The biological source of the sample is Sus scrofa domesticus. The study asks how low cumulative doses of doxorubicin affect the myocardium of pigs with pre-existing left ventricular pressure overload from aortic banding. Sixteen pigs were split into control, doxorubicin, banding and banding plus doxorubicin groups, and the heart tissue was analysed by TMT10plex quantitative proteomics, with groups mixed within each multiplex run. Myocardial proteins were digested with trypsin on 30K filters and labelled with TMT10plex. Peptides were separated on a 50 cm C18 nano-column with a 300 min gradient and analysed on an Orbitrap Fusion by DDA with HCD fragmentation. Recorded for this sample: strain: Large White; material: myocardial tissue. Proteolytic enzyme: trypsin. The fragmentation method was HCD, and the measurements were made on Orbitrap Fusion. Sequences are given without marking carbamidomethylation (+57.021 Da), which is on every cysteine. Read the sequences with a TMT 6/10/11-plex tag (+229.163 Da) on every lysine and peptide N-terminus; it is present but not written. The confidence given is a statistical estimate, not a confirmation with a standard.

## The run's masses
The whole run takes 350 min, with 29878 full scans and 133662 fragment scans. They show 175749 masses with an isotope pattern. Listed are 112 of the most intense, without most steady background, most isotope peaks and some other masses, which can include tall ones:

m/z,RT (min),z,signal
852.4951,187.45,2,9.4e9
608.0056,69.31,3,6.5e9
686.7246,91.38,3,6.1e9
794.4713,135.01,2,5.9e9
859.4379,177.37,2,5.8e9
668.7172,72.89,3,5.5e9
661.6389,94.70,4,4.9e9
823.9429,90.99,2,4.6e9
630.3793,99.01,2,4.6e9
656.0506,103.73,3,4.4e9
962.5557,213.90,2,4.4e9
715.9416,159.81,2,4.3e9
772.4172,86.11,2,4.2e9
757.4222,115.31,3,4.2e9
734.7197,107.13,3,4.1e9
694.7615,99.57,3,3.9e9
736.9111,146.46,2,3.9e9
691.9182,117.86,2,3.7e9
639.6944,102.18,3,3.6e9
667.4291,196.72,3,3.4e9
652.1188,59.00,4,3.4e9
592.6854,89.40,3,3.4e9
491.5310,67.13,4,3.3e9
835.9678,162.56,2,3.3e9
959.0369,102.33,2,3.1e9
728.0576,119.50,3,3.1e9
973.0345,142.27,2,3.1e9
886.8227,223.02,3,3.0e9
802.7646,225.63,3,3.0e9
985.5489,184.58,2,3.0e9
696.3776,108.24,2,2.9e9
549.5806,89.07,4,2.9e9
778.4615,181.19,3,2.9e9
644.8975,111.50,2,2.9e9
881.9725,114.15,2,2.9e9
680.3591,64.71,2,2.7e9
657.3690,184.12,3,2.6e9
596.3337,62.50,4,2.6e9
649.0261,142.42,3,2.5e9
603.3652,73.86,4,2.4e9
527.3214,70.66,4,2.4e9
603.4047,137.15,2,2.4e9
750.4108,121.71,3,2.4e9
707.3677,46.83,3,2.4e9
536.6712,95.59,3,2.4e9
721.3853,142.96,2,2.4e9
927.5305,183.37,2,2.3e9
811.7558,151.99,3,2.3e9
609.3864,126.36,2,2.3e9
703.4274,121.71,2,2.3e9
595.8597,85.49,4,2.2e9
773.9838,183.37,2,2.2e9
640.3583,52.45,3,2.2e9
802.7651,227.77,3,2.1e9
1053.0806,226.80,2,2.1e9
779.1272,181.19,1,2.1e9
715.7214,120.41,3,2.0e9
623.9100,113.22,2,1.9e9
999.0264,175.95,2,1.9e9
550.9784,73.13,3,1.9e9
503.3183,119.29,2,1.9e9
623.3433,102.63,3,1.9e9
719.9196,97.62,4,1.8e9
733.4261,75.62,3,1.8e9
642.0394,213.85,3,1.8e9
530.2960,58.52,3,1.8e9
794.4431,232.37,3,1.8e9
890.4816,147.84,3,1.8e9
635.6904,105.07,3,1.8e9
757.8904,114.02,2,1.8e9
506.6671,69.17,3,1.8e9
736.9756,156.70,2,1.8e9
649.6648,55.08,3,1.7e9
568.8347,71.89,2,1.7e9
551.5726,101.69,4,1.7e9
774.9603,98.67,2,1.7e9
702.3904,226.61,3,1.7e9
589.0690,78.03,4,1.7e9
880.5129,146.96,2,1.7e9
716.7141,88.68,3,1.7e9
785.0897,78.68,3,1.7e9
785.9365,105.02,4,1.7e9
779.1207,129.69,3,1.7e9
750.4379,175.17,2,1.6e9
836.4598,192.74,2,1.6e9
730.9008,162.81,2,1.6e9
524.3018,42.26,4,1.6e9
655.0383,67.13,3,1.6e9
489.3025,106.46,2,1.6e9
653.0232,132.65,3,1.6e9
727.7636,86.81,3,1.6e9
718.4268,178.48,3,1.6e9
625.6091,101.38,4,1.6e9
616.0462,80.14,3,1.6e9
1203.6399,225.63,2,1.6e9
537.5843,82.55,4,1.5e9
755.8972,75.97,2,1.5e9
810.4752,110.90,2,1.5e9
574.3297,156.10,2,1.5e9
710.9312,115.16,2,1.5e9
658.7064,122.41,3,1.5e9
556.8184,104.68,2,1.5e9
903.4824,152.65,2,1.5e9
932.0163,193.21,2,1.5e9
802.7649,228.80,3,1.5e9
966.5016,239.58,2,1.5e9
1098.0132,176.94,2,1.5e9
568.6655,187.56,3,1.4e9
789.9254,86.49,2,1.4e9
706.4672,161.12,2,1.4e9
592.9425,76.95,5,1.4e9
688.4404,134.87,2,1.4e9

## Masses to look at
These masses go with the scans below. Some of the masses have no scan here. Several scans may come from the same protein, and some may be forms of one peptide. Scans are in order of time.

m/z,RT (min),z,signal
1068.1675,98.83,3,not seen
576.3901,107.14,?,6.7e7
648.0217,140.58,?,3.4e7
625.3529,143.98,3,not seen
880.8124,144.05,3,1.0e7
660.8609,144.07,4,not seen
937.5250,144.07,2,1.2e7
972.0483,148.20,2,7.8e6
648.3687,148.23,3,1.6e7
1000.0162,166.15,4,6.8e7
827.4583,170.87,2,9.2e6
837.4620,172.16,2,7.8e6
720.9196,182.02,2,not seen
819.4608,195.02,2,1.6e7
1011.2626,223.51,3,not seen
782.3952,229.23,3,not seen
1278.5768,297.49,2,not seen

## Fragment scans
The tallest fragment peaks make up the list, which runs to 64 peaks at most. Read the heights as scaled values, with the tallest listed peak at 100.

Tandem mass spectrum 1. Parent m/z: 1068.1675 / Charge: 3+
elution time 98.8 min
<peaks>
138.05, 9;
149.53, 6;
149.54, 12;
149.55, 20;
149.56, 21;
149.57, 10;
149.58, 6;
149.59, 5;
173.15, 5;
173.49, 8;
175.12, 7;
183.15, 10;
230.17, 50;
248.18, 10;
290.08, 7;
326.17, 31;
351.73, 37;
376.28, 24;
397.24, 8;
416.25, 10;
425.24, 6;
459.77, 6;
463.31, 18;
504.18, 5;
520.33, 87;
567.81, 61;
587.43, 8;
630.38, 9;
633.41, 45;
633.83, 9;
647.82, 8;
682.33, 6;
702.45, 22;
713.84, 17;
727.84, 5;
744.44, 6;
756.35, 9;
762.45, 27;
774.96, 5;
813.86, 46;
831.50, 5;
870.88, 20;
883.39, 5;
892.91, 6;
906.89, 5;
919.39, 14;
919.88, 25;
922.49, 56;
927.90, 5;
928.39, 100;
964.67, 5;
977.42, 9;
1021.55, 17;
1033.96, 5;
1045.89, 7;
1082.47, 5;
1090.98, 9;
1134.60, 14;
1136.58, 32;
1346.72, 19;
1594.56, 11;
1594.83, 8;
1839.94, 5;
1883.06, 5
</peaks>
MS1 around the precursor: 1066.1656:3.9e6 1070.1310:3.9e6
Fragment annotation: 376.28 -> y1, 463.31 -> y2, 520.33 -> y3, 633.41 -> y4, 762.45 -> y5, 922.49 -> y6, 1021.55 -> y7, 1136.58 -> y8, 1346.72 -> y10, 587.43 -> b1, 702.45 -> b2, 351.73 -> b2++, 831.50 -> b3, 416.25 -> b3++, 459.77 -> b4++, 1134.60 -> b6, 567.81 -> b6++, 647.82 -> b7++, 727.84 -> b8++, 756.35 -> b9++, 813.86 -> b10++, 870.88 -> b11++, 928.39 -> b12++, 1090.98 -> b15++, 744.44 -> y5-H2O, 919.39 -> b12-H2O++, 919.88 -> b12-NH3++, 1082.47 -> b15-NH3++, 290.08 -> CE internal, 326.17 -> DPI internal, 425.24 -> PIDV internal, 504.18 -> DVCE internal, 230.17 -> tag ion
Match: KDESTDCCGDNDPIDVCEIGSK via the M+1 peak - near certain

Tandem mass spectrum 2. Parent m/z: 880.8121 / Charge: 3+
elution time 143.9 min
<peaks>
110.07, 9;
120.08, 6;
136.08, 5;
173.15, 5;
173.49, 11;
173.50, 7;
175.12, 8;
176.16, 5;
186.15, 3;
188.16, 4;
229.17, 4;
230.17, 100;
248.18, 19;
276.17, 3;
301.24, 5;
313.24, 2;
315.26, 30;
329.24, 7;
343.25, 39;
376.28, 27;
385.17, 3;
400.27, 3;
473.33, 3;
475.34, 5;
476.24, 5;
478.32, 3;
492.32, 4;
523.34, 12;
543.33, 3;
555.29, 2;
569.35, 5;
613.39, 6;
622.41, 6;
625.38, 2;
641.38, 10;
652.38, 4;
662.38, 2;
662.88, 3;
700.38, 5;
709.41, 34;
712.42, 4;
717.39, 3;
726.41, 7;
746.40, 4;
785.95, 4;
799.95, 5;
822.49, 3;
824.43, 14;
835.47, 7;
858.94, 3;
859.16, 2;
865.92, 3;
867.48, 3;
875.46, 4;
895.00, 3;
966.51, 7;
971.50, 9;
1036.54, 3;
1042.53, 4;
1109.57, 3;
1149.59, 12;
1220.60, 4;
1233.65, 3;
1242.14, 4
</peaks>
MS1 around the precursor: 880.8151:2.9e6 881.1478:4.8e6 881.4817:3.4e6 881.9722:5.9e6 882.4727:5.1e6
Fragment annotation: 376.28 -> y1, 523.34 -> y2, 652.38 -> y3, 709.41 -> y4, 824.43 -> y5, 971.50 -> y6, 1042.53 -> y7, 1036.54 -> y14++, 1149.59 -> y16++, 343.25 -> b1, 569.35 -> b3, 492.32 -> b5++, 662.38 -> b8++, 726.41 -> b9++, 799.95 -> b10++, 835.47 -> b11++, 966.51 -> b13++, 315.26 -> a1, 641.38 -> PEGK internal, 867.48 -> PEGKPE internal, 120.08 -> imm. F, 230.17 -> tag ion, 662.88 -> b8++ 13C
Match: IPEGKPENQFAFN(+0.98)GEFK - near certain

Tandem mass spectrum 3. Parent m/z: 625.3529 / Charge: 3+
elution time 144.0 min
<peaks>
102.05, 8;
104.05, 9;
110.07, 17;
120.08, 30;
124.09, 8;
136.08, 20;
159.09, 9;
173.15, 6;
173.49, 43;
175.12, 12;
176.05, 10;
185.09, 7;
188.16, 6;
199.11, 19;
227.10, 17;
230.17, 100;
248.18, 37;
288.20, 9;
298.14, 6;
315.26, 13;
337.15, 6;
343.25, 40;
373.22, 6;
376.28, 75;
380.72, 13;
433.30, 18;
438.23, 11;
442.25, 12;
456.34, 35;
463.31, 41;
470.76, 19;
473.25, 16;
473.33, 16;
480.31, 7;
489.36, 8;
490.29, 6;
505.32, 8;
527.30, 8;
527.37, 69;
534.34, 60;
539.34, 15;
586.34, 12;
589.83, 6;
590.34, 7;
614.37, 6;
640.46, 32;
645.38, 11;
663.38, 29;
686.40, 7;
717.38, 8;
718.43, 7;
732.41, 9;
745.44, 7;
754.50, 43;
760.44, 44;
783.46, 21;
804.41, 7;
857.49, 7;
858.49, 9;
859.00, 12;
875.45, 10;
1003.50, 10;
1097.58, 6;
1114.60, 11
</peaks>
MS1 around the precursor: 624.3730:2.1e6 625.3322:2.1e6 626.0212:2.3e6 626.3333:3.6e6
Fragment annotation: 376.28 -> y1, 463.31 -> y2, 534.34 -> y3, 663.38 -> y4, 760.44 -> y5, 380.72 -> y5++, 343.25 -> b1, 456.34 -> b2, 527.37 -> b3, 640.46 -> b4, 754.50 -> b5, 1114.60 -> b8, 645.38 -> y4-H2O, 1097.58 -> b8-NH3, 315.26 -> a1, 199.11 -> PE-CO internal, 227.10 -> PE internal, 298.14 -> PEA internal, 102.05 -> imm. E, 104.05 -> imm. M, 230.17 -> tag ion
Match: LIAINMNDPEASK - near certain

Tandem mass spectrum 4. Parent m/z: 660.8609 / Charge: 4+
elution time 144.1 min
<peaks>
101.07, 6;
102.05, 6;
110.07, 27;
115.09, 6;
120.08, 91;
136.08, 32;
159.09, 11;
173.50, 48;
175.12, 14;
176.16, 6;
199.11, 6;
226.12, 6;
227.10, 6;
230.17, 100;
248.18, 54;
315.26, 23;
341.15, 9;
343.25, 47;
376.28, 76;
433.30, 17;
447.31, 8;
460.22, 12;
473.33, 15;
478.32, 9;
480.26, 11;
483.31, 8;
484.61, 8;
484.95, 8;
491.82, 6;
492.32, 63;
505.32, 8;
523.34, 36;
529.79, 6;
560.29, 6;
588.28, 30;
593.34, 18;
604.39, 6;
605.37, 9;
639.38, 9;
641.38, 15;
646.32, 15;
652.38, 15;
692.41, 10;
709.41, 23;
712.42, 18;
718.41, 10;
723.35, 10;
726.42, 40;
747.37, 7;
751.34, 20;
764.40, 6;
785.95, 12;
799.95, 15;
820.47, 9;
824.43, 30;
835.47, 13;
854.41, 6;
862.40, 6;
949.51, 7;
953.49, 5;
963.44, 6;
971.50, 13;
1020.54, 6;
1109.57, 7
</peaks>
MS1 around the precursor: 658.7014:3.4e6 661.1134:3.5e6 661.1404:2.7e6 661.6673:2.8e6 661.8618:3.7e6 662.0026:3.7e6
Same neutral mass as scan 2, at another charge and at about the same time. The peaks in common include scan 2's b10++, b11++, y1, y2, y3, y4, y5 and y6.
Fragment annotation: 376.28 -> y1, 523.34 -> y2, 652.38 -> y3, 709.41 -> y4, 824.43 -> y5, 971.50 -> y6, 343.25 -> b1, 492.32 -> b5++, 605.37 -> b7++, 726.42 -> b9++, 799.95 -> b10++, 835.47 -> b11++, 953.49 -> y6-H2O, 483.31 -> b5-H2O++, 315.26 -> a1, 199.11 -> PE-CO internal, 227.10 -> PE internal, 341.15 -> PEN internal, 641.38 -> PEGK internal, 101.07 -> imm. Q, 102.05 -> imm. E, 120.08 -> imm. F, 230.17 -> tag ion
Match: IPEGKPENQFAFN(+0.98)GEFK - near certain

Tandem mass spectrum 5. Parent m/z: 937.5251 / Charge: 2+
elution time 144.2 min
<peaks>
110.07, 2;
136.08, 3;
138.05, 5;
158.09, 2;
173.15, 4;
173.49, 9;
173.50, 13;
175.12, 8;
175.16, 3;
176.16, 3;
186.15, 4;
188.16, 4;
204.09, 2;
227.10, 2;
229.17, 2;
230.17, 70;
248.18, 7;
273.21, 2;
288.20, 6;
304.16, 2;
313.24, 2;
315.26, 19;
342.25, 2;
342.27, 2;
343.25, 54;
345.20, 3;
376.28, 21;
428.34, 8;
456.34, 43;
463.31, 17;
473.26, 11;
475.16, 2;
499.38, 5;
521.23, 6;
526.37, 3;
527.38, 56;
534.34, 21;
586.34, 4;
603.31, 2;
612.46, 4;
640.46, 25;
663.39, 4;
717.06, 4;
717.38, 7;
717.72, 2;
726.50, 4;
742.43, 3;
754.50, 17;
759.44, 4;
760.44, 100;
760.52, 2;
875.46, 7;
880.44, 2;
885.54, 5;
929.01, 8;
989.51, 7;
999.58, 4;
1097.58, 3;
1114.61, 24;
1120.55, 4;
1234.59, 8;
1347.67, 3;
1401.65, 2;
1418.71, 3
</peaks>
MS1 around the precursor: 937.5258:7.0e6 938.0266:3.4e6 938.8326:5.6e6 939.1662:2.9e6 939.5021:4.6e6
The same neutral mass as scan 3, at another charge and at about the same time. Recurring here: scan 3's b4, b5, b8, y1, y2, y3, y4 and y5.
Fragment annotation: 376.28 -> y1, 463.31 -> y2, 534.34 -> y3, 663.39 -> y4, 760.44 -> y5, 875.46 -> y6, 989.51 -> y7, 1120.55 -> y8, 1234.59 -> y9, 1347.67 -> y10, 1418.71 -> y11, 343.25 -> b1, 456.34 -> b2, 527.38 -> b3, 640.46 -> b4, 754.50 -> b5, 885.54 -> b6, 999.58 -> b7, 1114.61 -> b8, 742.43 -> y5-H2O, 1097.58 -> b8-NH3, 315.26 -> a1, 428.34 -> a2, 499.38 -> a3, 612.46 -> a4, 726.50 -> a5, 929.01 -> p-NH3++, 227.10 -> PE internal, 475.16 -> NMND internal, 230.17 -> tag ion
Match: LIAINMNDPEASK - near certain

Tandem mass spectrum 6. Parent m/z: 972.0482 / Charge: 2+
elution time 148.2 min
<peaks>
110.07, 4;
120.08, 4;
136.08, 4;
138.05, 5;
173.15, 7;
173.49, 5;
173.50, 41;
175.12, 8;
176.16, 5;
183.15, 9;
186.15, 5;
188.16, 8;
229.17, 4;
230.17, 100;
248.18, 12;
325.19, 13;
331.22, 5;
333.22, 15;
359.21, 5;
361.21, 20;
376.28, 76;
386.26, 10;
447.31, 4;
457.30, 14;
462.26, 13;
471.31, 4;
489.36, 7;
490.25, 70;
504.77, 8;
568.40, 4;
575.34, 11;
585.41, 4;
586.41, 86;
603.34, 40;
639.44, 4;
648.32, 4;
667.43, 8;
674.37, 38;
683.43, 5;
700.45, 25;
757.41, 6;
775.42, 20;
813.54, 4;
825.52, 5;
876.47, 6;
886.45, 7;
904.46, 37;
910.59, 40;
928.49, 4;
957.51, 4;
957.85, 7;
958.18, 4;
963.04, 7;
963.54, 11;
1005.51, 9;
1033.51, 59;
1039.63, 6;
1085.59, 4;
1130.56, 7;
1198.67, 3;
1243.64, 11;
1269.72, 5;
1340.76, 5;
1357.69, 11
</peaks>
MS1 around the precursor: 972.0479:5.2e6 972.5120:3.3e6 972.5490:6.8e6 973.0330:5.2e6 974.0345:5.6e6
Fragment annotation: 376.28 -> y1, 489.36 -> y2, 586.41 -> y3, 700.45 -> y4, 813.54 -> y5, 910.59 -> y6, 1039.63 -> y7, 1269.72 -> y9, 1340.76 -> y10, 361.21 -> b1, 490.25 -> b2, 603.34 -> b3, 674.37 -> b4, 775.42 -> b5, 904.46 -> b6, 1033.51 -> b7, 1130.56 -> b8, 1243.64 -> b9, 1357.69 -> b10, 568.40 -> y3-H2O, 683.43 -> y4-NH3, 757.41 -> b5-H2O, 886.45 -> b6-H2O, 333.22 -> a1, 462.26 -> a2, 575.34 -> a3, 876.47 -> a6, 1005.51 -> a7, 963.04 -> p-H2O++, 963.54 -> p-NH3++, 325.19 -> PLN internal, 230.17 -> tag ion
Match: MEIATEEPLNPIK - near certain

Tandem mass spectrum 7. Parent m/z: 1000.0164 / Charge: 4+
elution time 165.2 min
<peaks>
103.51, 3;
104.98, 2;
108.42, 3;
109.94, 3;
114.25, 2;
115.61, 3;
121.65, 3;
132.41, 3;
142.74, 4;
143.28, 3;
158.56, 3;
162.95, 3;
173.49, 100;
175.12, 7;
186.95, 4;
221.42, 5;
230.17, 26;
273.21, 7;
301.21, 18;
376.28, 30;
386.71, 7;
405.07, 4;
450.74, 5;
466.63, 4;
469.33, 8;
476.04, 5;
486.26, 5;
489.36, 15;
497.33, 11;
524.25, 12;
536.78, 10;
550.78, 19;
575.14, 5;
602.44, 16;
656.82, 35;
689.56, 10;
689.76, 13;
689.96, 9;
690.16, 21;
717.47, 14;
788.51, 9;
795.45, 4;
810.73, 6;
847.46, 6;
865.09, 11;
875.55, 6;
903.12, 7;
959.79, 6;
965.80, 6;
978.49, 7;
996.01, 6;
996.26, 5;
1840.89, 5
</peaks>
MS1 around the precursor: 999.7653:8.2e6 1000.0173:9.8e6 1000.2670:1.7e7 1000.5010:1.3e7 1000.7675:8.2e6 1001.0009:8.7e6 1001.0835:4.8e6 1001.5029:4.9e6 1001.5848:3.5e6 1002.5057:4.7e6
Fragment annotation: no assignments
Match: no confident match

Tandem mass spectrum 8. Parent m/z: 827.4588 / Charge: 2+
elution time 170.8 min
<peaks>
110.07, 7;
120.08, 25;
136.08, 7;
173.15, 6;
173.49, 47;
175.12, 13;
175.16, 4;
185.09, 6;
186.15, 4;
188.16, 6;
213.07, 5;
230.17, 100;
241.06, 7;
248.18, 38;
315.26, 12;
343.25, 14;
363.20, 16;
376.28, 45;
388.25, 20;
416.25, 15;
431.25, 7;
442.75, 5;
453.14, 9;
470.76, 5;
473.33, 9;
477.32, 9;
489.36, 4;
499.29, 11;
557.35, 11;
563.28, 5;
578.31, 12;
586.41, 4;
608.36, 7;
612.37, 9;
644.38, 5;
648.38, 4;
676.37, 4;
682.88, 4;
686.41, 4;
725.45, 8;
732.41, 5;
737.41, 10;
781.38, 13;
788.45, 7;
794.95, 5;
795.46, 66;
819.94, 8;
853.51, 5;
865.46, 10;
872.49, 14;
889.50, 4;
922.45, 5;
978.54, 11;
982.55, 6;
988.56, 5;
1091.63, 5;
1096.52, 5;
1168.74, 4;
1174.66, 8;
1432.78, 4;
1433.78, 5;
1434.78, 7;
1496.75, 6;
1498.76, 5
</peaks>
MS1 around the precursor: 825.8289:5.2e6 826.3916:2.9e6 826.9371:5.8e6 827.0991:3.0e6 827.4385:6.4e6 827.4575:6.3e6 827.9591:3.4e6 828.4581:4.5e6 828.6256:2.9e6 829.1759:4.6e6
Fragment annotation: 376.28 -> y1, 477.32 -> y2, 608.36 -> y3, 737.41 -> y4, 865.46 -> y5, 978.54 -> y6, 1091.63 -> y7, 416.25 -> b1, 563.28 -> b2, 676.37 -> b3, 1174.66 -> y8-CH4SO, 499.29 -> b2-CH4SO, 612.37 -> b3-CH4SO, 725.45 -> b4-CH4SO, 853.51 -> b5-CH4SO, 982.55 -> b6-CH4SO, 388.25 -> a1, 648.38 -> a3, 795.46 -> p-CH4SO++, 230.17 -> tag ion
Match: WM(+15.99)IIQEMTK - near certain

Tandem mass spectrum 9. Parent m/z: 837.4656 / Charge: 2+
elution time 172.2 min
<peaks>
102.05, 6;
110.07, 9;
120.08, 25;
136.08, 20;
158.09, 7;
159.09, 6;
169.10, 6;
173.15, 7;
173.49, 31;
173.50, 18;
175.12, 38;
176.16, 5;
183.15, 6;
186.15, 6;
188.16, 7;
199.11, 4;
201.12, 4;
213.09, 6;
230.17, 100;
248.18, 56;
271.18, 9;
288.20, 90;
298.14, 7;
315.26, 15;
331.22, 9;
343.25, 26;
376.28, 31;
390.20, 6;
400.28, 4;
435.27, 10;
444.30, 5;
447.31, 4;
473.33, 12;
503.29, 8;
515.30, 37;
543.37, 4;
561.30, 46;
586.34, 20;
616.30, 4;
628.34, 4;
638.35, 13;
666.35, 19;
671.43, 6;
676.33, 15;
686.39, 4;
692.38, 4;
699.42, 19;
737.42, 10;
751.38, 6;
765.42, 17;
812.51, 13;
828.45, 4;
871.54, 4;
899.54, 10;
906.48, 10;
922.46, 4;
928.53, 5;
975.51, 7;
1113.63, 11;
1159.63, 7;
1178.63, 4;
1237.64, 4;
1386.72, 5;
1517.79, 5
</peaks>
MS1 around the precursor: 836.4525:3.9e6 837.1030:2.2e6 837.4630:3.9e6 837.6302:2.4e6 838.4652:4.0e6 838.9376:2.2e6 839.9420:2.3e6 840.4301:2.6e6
Fragment annotation: 175.12 -> y1, 288.20 -> y2, 975.51 -> y8, 586.34 -> b3, 699.42 -> b4, 928.53 -> b6, 1386.72 -> b10, 158.09 -> y1-NH3, 271.18 -> y2-NH3, 671.43 -> a4, 828.45 -> p-H2O++, 102.05 -> imm. E, 230.17 -> tag ion
Match: VEQLTQELDTLR - very likely

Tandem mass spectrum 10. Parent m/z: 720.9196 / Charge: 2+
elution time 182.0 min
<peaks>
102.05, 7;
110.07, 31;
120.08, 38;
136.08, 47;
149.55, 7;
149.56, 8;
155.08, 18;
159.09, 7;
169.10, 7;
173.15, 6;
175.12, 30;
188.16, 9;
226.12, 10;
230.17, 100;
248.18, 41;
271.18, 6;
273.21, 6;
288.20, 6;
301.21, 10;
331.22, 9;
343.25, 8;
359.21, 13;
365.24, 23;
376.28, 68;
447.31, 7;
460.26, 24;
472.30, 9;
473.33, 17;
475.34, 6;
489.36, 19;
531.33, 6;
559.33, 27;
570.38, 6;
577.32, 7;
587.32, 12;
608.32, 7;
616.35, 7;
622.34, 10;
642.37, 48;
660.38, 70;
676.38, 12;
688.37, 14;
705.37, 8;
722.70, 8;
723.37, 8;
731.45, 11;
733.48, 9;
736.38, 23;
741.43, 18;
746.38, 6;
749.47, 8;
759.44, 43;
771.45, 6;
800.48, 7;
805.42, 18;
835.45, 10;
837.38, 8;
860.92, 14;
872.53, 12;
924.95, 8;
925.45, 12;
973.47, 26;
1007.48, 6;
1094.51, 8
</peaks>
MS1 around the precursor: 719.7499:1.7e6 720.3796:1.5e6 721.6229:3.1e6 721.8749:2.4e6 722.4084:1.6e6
Fragment annotation: 376.28 -> y1, 489.36 -> y2, 733.48 -> y4, 301.21 -> b1, 577.32 -> b3, 805.42 -> b5, 273.21 -> a1, 102.05 -> imm. E, 120.08 -> imm. F, 230.17 -> tag ion
Match: AFEMPFIK - very likely; or ETVGFGMLK via the M+1 peak - long shot

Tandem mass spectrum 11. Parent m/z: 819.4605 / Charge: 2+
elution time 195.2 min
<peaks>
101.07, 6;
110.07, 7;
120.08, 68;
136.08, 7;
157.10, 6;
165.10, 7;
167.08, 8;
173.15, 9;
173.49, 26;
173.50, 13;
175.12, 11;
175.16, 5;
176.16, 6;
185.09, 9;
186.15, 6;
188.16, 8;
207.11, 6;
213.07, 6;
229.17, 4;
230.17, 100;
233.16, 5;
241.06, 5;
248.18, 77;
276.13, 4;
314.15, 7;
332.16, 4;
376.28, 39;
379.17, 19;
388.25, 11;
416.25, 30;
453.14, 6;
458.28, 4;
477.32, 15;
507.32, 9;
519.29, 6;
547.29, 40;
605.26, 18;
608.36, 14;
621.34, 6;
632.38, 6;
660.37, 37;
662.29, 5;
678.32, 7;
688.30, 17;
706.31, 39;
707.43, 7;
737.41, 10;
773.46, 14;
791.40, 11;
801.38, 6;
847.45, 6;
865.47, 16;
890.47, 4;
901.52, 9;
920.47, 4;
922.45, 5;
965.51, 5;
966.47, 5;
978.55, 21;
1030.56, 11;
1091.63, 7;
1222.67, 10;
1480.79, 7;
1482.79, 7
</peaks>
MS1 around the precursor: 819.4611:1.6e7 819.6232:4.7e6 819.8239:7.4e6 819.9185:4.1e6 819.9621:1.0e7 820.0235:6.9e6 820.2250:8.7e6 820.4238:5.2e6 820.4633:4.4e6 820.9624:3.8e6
Relative to scan 8, the neutral mass is about 16.00 Da lighter. Recurring here: scan 8's b1, y1, y2, y3, y4, y5, y6 and y7. Moved by the same mass: that scan's b2 to 547.29, b3 to 660.37.
Fragment annotation: 376.28 -> y1, 477.32 -> y2, 608.36 -> y3, 737.41 -> y4, 865.47 -> y5, 978.55 -> y6, 1091.63 -> y7, 1222.67 -> y8, 416.25 -> b1, 547.29 -> b2, 660.37 -> b3, 773.46 -> b4, 901.52 -> b5, 1030.56 -> b6, 847.45 -> y5-H2O, 388.25 -> a1, 519.29 -> a2, 632.38 -> a3, 101.07 -> imm. Q, 230.17 -> tag ion
Match: WMIIQEMTK - near certain

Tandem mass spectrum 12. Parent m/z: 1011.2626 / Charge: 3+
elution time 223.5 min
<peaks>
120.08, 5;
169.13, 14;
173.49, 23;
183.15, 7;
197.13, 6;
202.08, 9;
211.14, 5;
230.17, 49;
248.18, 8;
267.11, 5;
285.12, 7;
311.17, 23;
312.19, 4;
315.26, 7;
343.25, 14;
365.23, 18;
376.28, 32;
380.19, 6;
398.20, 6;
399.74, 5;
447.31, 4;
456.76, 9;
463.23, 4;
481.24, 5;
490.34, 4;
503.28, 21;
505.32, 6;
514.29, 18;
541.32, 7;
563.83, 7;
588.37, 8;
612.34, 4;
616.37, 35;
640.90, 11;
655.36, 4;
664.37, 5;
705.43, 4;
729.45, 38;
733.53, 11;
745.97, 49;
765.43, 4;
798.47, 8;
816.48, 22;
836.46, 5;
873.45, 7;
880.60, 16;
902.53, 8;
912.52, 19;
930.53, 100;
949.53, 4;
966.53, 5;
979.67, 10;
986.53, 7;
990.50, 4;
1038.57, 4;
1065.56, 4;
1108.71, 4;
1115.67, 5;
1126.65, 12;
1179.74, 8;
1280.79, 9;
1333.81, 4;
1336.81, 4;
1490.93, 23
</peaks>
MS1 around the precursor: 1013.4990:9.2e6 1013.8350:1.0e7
Fragment annotation: 376.28 -> y1, 912.52 -> y14++, 343.25 -> b1, 1108.71 -> b5, 541.32 -> y7-NH3++, 315.26 -> a1, 120.08 -> imm. F, 230.17 -> tag ion
Match: LFFKNVAGHYISPFHDIPLK via the M+1 peak - long shot; or IKAICDKPTENIILNDEK via the M+1 peak - long shot

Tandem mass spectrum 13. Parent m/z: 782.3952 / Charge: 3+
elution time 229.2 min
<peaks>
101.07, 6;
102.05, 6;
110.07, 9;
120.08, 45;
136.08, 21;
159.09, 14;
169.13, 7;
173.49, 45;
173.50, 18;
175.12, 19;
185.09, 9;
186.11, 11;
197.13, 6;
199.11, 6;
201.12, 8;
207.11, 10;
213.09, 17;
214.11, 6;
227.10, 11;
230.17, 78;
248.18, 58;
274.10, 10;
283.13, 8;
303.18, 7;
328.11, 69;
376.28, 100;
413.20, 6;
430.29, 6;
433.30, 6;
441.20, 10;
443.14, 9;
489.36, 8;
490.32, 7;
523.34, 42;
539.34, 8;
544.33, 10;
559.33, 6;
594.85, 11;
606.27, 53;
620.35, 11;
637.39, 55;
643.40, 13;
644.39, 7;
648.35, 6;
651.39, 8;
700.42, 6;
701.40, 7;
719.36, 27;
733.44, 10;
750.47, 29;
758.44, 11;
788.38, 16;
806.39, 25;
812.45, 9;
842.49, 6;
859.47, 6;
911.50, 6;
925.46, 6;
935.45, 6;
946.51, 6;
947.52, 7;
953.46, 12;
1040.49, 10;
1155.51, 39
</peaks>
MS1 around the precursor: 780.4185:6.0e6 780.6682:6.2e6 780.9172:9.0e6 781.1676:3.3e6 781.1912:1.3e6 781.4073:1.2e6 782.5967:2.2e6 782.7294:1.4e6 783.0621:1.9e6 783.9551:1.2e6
Fragment annotation: 376.28 -> y1, 523.34 -> y2, 637.39 -> y3, 750.47 -> y4, 606.27 -> b3, 719.36 -> b4, 806.39 -> b5, 953.46 -> b6, 1040.49 -> b7, 1155.51 -> b8, 620.35 -> y3-NH3, 733.44 -> y4-NH3, 788.38 -> b5-H2O, 935.45 -> b6-H2O, 925.46 -> a6, 185.09 -> DP-CO internal, 201.12 -> IS internal, 213.09 -> DP internal, 328.11 -> DPD internal, 441.20 -> PDDL internal, 443.14 -> DPDD internal, 120.08 -> imm. F, 230.17 -> tag ion
Match: TCDISFSDPDDLLNFK - near certain

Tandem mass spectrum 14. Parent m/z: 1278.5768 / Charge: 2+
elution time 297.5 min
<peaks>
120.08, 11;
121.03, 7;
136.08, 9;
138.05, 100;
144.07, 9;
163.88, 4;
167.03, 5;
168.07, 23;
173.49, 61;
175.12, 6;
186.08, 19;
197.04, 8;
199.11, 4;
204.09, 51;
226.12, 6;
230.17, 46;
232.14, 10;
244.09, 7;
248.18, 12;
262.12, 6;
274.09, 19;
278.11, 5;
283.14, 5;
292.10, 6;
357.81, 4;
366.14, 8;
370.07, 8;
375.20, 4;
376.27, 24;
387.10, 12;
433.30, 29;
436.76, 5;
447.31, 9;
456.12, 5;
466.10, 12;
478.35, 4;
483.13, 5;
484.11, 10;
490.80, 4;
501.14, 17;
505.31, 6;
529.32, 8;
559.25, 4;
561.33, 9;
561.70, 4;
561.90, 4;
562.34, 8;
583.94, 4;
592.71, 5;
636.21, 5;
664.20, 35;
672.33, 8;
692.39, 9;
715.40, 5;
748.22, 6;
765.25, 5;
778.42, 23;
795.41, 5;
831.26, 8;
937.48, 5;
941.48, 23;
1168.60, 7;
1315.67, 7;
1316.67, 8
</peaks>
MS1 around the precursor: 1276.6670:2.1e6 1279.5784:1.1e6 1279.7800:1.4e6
Fragment annotation: no assignments
Match: no reliable match

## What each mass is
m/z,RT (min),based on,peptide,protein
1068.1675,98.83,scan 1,KDESTDCCGDNDPIDVCEIGSK via the M+1 peak,inorganic diphosphatase (A0A8D1ZLS9)
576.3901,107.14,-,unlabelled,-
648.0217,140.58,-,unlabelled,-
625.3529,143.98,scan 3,LIAINMNDPEASK,inorganic diphosphatase (A0A8D1ZLS9)
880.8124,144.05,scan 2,IPEGKPENQFAFN(+0.98)GEFK,inorganic diphosphatase (A0A8D1ZLS9)
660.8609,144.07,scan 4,IPEGKPENQFAFN(+0.98)GEFK,inorganic diphosphatase (A0A8D1ZLS9)
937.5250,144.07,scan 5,LIAINMNDPEASK,inorganic diphosphatase (A0A8D1ZLS9)
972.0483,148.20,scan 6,MEIATEEPLNPIK,inorganic diphosphatase (A0A8D1ZLS9)
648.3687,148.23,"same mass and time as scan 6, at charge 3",MEIATEEPLNPIK,inorganic diphosphatase (A0A8D1ZLS9)
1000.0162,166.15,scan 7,unlabelled,-
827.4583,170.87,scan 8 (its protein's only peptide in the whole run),WM(+15.99)IIQEMTK,MT-ND2 (rests on one peptide)
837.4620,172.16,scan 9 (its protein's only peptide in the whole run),VEQLTQELDTLR,CEBPE (rests on one peptide)
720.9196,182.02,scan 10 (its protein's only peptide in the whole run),AFEMPFIK,RIGI (rests on one peptide)
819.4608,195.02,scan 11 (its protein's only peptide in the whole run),WMIIQEMTK,MT-ND2 (rests on one peptide)
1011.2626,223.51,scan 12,LFFKNVAGHYISPFHDIPLK via the M+1 peak (only a guess),"inorganic diphosphatase (A0A8D1ZLS9), if the peptide is right"
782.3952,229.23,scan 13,TCDISFSDPDDLLNFK,UBE2M
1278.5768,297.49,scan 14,unlabelled,-

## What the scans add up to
- Scans 1, 2, 3, 4, 5 and 6: 4 peptides of inorganic diphosphatase (A0A8D1ZLS9). These scans cover residues 114-126, 163-184, 212-224 and 251-267 of its 342 residues. Scan 12 may belong here too.